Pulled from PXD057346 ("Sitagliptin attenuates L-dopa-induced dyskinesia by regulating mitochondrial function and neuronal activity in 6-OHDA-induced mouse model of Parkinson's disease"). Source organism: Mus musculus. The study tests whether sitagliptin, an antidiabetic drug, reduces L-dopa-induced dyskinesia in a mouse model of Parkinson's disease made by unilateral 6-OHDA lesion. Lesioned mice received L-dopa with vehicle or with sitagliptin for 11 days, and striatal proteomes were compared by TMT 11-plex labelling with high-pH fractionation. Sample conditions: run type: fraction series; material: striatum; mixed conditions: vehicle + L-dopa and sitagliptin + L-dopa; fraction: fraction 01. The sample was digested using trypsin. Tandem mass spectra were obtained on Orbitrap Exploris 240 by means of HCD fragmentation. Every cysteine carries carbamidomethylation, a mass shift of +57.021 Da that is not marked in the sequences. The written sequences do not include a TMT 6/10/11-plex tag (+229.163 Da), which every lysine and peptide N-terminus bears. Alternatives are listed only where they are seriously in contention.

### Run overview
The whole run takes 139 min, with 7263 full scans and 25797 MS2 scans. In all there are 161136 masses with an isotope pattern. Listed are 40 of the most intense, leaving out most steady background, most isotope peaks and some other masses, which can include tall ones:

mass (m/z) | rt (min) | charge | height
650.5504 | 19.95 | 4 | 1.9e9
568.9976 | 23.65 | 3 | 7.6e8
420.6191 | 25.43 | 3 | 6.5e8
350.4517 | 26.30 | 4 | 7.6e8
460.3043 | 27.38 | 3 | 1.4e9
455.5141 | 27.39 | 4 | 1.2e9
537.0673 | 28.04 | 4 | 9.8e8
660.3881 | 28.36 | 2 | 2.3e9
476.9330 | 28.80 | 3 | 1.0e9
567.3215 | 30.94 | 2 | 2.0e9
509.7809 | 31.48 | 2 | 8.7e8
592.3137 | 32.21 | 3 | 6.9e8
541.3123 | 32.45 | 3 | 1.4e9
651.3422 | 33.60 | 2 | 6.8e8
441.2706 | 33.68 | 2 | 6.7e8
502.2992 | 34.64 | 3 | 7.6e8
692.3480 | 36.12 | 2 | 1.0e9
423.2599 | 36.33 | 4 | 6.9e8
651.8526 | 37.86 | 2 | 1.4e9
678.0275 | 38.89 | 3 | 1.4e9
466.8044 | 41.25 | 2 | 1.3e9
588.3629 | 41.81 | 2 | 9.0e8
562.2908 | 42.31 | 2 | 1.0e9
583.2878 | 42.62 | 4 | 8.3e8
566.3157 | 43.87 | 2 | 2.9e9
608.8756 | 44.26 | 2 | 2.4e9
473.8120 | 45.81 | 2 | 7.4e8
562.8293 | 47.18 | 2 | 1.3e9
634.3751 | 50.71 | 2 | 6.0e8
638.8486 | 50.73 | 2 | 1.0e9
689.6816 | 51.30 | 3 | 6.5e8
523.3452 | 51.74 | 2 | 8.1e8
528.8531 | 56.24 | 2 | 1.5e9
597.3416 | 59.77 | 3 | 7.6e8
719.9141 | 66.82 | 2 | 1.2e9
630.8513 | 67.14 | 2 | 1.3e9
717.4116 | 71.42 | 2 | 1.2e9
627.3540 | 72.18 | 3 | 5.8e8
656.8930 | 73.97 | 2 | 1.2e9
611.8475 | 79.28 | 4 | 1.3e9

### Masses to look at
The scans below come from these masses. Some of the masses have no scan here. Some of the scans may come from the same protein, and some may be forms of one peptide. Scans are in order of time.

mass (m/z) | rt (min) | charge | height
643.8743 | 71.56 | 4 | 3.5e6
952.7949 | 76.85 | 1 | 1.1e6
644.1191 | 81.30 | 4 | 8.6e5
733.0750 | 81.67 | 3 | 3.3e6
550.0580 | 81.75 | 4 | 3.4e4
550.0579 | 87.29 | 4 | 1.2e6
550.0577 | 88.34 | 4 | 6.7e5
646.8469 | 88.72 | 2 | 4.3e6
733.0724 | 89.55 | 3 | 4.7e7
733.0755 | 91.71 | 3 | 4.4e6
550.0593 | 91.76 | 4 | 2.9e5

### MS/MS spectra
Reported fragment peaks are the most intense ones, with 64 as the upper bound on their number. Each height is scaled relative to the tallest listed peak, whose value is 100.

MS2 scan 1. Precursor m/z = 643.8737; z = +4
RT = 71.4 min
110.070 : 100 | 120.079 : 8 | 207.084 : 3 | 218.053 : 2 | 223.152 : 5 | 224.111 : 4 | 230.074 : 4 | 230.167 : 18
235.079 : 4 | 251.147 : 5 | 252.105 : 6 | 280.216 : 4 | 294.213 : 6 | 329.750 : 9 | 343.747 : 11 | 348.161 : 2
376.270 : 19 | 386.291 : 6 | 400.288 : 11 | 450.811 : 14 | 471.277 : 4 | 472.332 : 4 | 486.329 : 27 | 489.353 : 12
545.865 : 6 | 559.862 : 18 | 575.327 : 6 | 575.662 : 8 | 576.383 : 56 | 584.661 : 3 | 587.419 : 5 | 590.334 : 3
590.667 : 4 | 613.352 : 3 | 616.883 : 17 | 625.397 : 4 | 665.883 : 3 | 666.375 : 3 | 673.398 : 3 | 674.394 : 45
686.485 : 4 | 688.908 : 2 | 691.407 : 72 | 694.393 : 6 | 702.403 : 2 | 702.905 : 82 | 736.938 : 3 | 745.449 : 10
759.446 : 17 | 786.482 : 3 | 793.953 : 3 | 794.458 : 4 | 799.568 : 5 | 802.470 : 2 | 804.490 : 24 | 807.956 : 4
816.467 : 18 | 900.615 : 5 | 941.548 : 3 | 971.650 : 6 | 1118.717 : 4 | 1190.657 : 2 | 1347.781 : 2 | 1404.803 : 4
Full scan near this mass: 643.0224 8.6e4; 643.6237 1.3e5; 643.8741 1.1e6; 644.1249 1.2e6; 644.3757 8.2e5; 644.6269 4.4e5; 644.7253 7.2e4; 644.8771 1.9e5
Assignments: imm. H at 110.070; imm. F at 120.079; HL-28 internal at 223.152; NH-28 internal at 224.111; ND internal at 230.074; cleaved tag at 230.167; HL internal at 251.147; NH internal at 252.105; b1^2 at 294.213; b2^2 at 343.747; y1 at 376.270; b3^2 at 400.288; b4^2 at 450.811; y6^2 at 471.277; b5^2 at 486.329; y2 at 489.353; b6^2 at 559.862; y3 at 576.383; b1 at 587.419; b12^3 at 590.334; b12^3 isotope at 590.667; y9^2 at 613.352; b7^2 at 616.883; b8-17^2 at 665.883; b14^3 at 666.375; y4-18 at 673.398; b8^2 at 674.394; b2 at 686.485; y4 at 691.407; b9-17^2 at 694.393; b9^2 at 702.905; b10^2 at 759.446; y5-18 at 786.482; b3 at 799.568; y5 at 804.490; b11-17^2 at 807.956; b11^2 at 816.467; b4 at 900.615; y6 at 941.548; b5 at 971.650; b6 at 1118.717; b8 at 1347.781; b9 at 1404.803
Likeliest peptide: KVITAFNDGLNHLDSLK
Match confidence: 0.99
Source protein: Hemoglobin subunit beta-1 (Hbb-b1, P02088) (or a close relative)

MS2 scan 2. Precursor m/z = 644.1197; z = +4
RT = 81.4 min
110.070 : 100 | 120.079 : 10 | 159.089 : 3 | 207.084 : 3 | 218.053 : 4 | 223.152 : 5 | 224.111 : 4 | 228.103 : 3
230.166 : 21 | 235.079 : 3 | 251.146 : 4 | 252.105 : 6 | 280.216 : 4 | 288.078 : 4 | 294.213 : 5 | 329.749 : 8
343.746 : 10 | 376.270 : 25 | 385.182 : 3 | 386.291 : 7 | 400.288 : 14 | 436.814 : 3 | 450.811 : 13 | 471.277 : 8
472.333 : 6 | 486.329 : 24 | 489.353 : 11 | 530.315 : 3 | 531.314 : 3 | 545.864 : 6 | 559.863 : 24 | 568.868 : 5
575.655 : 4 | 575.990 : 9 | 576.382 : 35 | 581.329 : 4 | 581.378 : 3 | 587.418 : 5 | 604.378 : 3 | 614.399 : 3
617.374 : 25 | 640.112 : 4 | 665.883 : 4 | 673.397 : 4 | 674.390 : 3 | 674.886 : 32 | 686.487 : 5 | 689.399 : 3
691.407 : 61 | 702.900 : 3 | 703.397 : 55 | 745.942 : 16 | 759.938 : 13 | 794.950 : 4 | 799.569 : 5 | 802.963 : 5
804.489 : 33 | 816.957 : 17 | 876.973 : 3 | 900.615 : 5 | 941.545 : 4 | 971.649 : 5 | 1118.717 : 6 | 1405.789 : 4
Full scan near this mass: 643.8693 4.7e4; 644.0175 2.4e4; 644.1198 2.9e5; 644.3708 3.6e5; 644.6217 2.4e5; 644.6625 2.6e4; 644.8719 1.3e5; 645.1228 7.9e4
Compared with scan 1, the neutral mass is about 0.98 Da heavier. Shared peaks include scan 1's b6^2, y1, y2, y3, y4, y5, y6 and y6^2. Shifted by that mass, divided by the ion's charge: that scan's b7^2 to 617.374, b8^2 to 674.886, b9 to 1405.789, b9^2 to 703.397, b10^2 to 759.938.
Assignments: imm. H at 110.070; imm. F at 120.079; HL-28 internal at 223.152; NH-28 internal at 224.111; cleaved tag at 230.166; HL internal at 251.146; NH internal at 252.105; N[Deamidated]DG internal at 288.078; b1^2 at 294.213; b2^2 at 343.746; y1 at 376.270; b3^2 at 400.288; b4^2 at 450.811; y6^2 at 471.277; b5^2 at 486.329; y2 at 489.353; b6^2 at 559.863; y3 at 576.382; b1 at 587.418; b7^2 at 617.374; b8-18^2 at 665.883; y4-18 at 673.397; b8^2 at 674.886; b2 at 686.487; y4 at 691.407; b9^2 at 703.397; b10^2 at 759.938; b3 at 799.569; y5 at 804.489; b11^2 at 816.957; b12-17^2 at 876.973; b4 at 900.615; y6 at 941.545; b5 at 971.649; b6 at 1118.717; b9 at 1405.789
Likeliest peptide: KVITAFN[Deamidated]DGLNHLDSLK
Match confidence: 0.99
Source protein: Hemoglobin subunit beta-1 (Hbb-b1, P02088) (or a close relative)

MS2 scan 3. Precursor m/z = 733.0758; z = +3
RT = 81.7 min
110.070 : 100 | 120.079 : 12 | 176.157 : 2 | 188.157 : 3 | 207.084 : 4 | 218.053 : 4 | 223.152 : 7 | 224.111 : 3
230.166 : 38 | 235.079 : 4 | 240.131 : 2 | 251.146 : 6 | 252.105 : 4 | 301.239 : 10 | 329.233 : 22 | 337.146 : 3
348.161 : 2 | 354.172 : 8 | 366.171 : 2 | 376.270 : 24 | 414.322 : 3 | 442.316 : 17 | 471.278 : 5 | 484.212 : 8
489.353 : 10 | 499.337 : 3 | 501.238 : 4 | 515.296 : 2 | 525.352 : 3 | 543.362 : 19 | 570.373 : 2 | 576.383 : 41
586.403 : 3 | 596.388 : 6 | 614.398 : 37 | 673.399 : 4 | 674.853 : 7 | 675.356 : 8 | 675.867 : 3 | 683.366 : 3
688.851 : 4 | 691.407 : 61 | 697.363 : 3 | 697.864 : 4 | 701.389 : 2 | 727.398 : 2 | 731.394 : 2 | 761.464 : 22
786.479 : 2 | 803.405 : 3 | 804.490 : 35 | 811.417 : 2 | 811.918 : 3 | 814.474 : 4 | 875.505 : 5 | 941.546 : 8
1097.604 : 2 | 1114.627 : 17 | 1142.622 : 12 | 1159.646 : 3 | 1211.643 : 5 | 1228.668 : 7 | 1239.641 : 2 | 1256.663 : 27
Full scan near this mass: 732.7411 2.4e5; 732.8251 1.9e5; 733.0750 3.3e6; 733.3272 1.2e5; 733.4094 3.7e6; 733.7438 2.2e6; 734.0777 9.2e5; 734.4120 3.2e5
Relative to scan 1, this peptide measures about 375.26 Da lighter. Shared peaks include that scan's y1, y2, y3, y4, y5, y6 and y6^2.
Assignments: imm. H at 110.070; imm. F at 120.079; HL-28 internal at 223.152; NH-28 internal at 224.111; cleaved tag at 230.166; HL internal at 251.146; NH internal at 252.105; a1 at 301.239; b1 at 329.233; HLD internal at 366.171; y1 at 376.270; a2 at 414.322; b2 at 442.316; y6^2 at 471.278; y2 at 489.353; b3-18 at 525.352; b3 at 543.362; y3 at 576.383; a4 at 586.403; b4-18 at 596.388; b4 at 614.398; y4-18 at 673.399; b11-17^2 at 688.851; y4 at 691.407; b11^2 at 697.363; b11^2 isotope at 697.864; precursor-17^3 at 727.398; b5 at 761.464; y5-18 at 786.479; y5 at 804.490; b13^2 at 811.417; b13^2 isotope at 811.918; b6 at 875.505; y6 at 941.546; a9 at 1114.627; b9 at 1142.622; a10 at 1228.668; b10-17 at 1239.641; b10 at 1256.663
Likeliest peptide: VITAFND[Dehydrated]GLNHLDSLK
Match confidence: 0.85
Source protein: Hemoglobin subunit beta-1 (Hbb-b1, P02088) (or a close relative)

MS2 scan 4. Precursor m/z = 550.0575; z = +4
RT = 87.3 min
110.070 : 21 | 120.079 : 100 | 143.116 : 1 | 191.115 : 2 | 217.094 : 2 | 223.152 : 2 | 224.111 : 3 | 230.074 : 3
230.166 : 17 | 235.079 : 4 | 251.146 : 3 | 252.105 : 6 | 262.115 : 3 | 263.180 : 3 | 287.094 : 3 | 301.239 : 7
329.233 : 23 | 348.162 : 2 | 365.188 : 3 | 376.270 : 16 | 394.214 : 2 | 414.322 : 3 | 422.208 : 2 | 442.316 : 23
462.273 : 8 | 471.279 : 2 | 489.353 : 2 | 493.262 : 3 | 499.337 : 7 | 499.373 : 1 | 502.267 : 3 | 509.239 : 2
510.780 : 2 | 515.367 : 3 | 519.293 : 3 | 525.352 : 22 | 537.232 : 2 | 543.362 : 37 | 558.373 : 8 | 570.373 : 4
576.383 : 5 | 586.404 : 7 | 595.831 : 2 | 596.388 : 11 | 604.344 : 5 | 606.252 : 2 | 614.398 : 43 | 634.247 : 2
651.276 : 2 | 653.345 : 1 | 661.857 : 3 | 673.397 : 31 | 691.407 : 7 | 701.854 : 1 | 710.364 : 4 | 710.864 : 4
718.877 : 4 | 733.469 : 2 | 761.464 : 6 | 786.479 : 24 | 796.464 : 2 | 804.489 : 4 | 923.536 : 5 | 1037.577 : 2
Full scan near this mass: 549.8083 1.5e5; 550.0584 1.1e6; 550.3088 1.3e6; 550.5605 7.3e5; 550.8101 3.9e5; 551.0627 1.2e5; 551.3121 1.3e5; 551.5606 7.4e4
Assignments: none
Likeliest peptide: unassigned

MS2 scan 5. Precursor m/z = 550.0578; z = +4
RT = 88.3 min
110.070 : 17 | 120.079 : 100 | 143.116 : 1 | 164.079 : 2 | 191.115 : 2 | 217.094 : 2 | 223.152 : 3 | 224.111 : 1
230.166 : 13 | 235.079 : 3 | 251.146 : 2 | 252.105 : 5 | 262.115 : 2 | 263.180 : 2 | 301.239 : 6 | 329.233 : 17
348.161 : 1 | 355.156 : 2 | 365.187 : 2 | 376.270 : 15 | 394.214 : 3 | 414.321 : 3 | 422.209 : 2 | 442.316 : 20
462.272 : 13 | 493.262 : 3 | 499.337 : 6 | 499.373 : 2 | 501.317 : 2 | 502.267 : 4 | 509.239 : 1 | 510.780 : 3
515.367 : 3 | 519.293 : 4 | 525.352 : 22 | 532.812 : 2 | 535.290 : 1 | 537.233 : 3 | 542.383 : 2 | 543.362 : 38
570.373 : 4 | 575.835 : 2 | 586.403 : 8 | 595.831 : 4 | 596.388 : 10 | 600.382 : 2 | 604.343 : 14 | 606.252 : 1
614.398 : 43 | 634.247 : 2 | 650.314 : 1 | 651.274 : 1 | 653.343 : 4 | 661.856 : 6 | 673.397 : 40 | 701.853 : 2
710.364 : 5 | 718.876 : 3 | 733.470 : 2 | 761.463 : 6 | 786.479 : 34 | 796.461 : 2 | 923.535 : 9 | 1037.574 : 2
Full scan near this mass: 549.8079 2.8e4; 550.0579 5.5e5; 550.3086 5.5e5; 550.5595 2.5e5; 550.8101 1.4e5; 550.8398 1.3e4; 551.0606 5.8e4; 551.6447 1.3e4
Same neutral mass as scan 3, in a different charge state, but 7 min later. A modification may sit on another residue here, which would move the fragments between the two sites. The peaks in common include scan 3's b1, b2, b3, b4, b5 and y1.
Assignments: imm. H at 110.070; imm. F at 120.079; HL-28 internal at 223.152; NH-28 internal at 224.111; cleaved tag at 230.166; HL internal at 251.146; NH internal at 252.105; FN internal at 262.115; a1 at 301.239; b1 at 329.233; LNH internal at 365.187; y1 at 376.270; a2 at 414.321; GLNH internal at 422.209; b2 at 442.316; y6^2 at 462.272; y7-17^2 at 510.780; a3 at 515.367; y7^2 at 519.293; b3-18 at 525.352; b3 at 543.362; y8^2 at 575.835; a4 at 586.403; y9-17^2 at 595.831; b4-18 at 596.388; y9^2 at 604.343; b4 at 614.398; y10-17^2 at 653.343; y10^2 at 661.856; y4 at 673.397; y11-17^2 at 710.364; y11^2 at 718.876; a5 at 733.470; b5 at 761.463; y5 at 786.479; y6 at 923.535; y7 at 1037.574
Likeliest peptide: VITAFNDGLNHLDS[Dehydrated]LK
Match confidence: 0.55
Lower-ranked matches: VITAFNDGLNHLD[Dehydrated]SLK, 0.30
Too few site-determining ions to place the modification firmly.
Source protein: Hemoglobin subunit beta-1 (Hbb-b1, P02088) (or a close relative)

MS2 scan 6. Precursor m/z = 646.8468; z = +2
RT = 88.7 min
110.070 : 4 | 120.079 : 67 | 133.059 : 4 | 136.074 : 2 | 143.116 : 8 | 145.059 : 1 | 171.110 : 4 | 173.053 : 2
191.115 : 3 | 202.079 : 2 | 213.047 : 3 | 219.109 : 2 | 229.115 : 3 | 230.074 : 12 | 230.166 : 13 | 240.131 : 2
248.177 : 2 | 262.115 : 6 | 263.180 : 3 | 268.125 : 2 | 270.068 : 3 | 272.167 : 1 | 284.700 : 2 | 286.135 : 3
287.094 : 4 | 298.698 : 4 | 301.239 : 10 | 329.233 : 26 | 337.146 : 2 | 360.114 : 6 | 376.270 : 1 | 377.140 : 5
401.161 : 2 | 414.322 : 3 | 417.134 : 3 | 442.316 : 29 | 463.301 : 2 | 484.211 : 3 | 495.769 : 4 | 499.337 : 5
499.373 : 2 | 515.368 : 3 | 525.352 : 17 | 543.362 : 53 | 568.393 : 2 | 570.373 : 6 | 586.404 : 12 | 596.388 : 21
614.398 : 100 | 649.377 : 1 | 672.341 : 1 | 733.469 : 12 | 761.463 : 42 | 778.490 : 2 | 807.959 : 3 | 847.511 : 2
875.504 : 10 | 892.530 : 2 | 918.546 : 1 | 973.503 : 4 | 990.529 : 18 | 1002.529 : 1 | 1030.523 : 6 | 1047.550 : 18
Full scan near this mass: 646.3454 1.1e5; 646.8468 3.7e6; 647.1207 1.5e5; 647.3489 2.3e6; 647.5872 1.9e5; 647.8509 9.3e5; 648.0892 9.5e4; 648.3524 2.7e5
Against scan 3, this peptide measures about 904.53 Da lighter. The peaks in common include scan 3's b1, b2, b3, b4, b5 and b6.
Assignments: imm. F at 120.079; y1 at 133.059; GL-28 internal at 143.116; DG-28 internal at 145.059; GL internal at 171.110; DG internal at 173.053; AF-28 internal at 191.115; ND-28 internal at 202.079; AF internal at 219.109; y2-17 at 229.115; ND internal at 230.074; cleaved tag at 230.166; FN internal at 262.115; y3-17 at 286.135; NDG internal at 287.094; a1 at 301.239; b1 at 329.233; FND internal at 377.140; y4-17 at 401.161; a2 at 414.322; b2 at 442.316; a3 at 515.368; b3-18 at 525.352; b3 at 543.362; a4 at 586.404; b4-18 at 596.388; b4 at 614.398; a5 at 733.469; b5 at 761.463; a6 at 847.511; b6 at 875.504; b7-17 at 973.503; b7 at 990.529; b8-17 at 1030.523; b8 at 1047.550
Likeliest peptide: VITAFNDGLN
Match confidence: 0.99
Source protein: Hemoglobin subunit beta-1 (Hbb-b1, P02088) (or a close relative)

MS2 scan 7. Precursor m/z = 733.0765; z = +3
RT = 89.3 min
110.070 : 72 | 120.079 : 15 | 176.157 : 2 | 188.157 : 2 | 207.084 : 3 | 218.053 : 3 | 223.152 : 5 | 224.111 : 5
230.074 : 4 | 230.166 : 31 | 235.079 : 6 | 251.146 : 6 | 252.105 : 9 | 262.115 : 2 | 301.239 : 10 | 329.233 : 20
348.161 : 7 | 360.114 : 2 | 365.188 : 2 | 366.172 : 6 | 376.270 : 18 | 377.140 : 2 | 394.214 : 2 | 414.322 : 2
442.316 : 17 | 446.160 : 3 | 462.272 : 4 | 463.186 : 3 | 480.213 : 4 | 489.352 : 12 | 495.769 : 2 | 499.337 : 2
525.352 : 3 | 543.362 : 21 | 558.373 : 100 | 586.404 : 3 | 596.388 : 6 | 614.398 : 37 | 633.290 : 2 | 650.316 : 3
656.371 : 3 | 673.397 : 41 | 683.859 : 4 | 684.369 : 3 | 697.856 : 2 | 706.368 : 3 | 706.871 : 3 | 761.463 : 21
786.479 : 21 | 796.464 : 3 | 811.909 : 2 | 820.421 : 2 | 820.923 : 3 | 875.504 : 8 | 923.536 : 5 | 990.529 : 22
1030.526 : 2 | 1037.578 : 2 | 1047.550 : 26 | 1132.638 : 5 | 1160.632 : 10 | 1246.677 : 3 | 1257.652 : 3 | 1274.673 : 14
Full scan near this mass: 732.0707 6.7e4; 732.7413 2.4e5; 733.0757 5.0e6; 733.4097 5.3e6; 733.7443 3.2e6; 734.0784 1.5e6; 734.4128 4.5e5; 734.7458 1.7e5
Same precursor as scan 3, but 8 min later. A modification may sit on another residue here, which would move the fragments between the two sites. Recurring here: that scan's b1, b2, b3, b4, b5, b6, y1 and y2.
Assignments: imm. H at 110.070; imm. F at 120.079; HL-28 internal at 223.152; NH-28 internal at 224.111; ND internal at 230.074; cleaved tag at 230.166; HL internal at 251.146; NH internal at 252.105; FN internal at 262.115; a1 at 301.239; b1 at 329.233; LNH internal at 365.188; HLD internal at 366.172; y1 at 376.270; FND internal at 377.140; a2 at 414.322; b2 at 442.316; y6^2 at 462.272; NHLD internal at 480.213; y2 at 489.352; b3-18 at 525.352; b3 at 543.362; y3 at 558.373; a4 at 586.404; b4-18 at 596.388; b4 at 614.398; y4-17 at 656.371; y4 at 673.397; b11-17^2 at 697.856; b11^2 at 706.368; b11^2 isotope at 706.871; b5 at 761.463; y5 at 786.479; b13-17^2 at 811.909; b13^2 at 820.421; b13^2 isotope at 820.923; b6 at 875.504; y6 at 923.536; b7 at 990.529; b8-17 at 1030.526; y7 at 1037.578; b8 at 1047.550; a9 at 1132.638; b9 at 1160.632; a10 at 1246.677; b10-17 at 1257.652; b10 at 1274.673
Likeliest peptide: VITAFNDGLNHLDS[Dehydrated]LK
Match confidence: 0.90
Source protein: Hemoglobin subunit beta-1 (Hbb-b1, P02088) (or a close relative)

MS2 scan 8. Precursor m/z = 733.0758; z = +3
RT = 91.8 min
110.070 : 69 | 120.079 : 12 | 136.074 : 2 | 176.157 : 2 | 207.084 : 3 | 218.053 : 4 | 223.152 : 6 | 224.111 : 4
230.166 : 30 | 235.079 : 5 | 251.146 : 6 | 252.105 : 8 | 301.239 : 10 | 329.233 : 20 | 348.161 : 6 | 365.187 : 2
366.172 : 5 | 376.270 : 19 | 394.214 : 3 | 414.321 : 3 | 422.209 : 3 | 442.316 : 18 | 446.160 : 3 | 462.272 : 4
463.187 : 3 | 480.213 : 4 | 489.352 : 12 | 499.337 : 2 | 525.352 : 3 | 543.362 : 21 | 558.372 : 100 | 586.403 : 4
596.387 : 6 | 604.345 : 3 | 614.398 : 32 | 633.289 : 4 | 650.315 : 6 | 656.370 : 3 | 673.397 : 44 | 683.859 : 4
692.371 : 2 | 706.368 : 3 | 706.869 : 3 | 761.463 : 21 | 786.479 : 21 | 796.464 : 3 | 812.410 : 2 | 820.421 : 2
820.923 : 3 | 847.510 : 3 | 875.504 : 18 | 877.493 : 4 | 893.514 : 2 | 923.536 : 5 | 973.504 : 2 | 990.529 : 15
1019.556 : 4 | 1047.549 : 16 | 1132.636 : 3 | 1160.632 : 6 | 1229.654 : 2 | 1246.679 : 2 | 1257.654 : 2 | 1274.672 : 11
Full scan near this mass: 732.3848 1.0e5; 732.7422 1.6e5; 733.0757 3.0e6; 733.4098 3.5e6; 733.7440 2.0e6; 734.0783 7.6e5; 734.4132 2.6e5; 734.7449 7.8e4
Same precursor as scan 3, but 10 min later. A modification may sit on another residue here, which would move the fragments between the two sites. Recurring here: scan 3's b1, b2, b3, b4, b5, b6, y1 and y2.
Assignments: imm. H at 110.070; imm. F at 120.079; HL-28 internal at 223.152; NH-28 internal at 224.111; cleaved tag at 230.166; HL internal at 251.146; NH internal at 252.105; a1 at 301.239; b1 at 329.233; LNH internal at 365.187; HLD internal at 366.172; y1 at 376.270; a2 at 414.321; GLNH internal at 422.209; b2 at 442.316; y6^2 at 462.272; NHLD internal at 480.213; y2 at 489.352; b3-18 at 525.352; b3 at 543.362; y3 at 558.372; a4 at 586.403; b4-18 at 596.387; y9^2 at 604.345; b4 at 614.398; y4-17 at 656.370; y4 at 673.397; b11^2 at 706.368; b11^2 isotope at 706.869; b5 at 761.463; y5 at 786.479; b13^2 at 820.421; b13^2 isotope at 820.923; a6 at 847.510; b6 at 875.504; y6 at 923.536; b7-17 at 973.504; b7 at 990.529; a8 at 1019.556; b8 at 1047.549; a9 at 1132.636; b9 at 1160.632; a10 at 1246.679; b10-17 at 1257.654; b10 at 1274.672
Likeliest peptide: VITAFNDGLNHLDS[Dehydrated]LK
Match confidence: 0.90
Source protein: Hemoglobin subunit beta-1 (Hbb-b1, P02088) (or a close relative)

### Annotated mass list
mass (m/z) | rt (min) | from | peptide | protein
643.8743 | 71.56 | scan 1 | KVITAFNDGLNHLDSLK | Hbb-b1 (or a close relative)
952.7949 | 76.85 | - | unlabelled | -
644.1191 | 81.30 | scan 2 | KVITAFN[Deamidated]DGLNHLDSLK | Hbb-b1 (or a close relative)
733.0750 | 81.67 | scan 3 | VITAFND[Dehydrated]GLNHLDSLK | Hbb-b1 (or a close relative)
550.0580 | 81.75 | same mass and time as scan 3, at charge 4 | VITAFND[Dehydrated]GLNHLDSLK | Hbb-b1 (or a close relative)
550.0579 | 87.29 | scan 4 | unlabelled | -
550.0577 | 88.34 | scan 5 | VITAFNDGLNHLDS[Dehydrated]LK (site uncertain) | Hbb-b1 (or a close relative)
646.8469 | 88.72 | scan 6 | VITAFNDGLN | Hbb-b1 (or a close relative)
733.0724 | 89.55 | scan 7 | VITAFNDGLNHLDS[Dehydrated]LK | Hbb-b1 (or a close relative)
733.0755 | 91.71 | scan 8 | VITAFNDGLNHLDS[Dehydrated]LK | Hbb-b1 (or a close relative)
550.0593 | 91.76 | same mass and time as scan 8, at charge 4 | VITAFNDGLNHLDS[Dehydrated]LK | Hbb-b1 (or a close relative)

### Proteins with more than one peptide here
- Scans 1, 2, 3, 5, 6, 7 and 8: 3 peptides of Hemoglobin subunit beta-1 (Hbb-b1, P02088). These scans cover residues 67-83 of its 147 residues.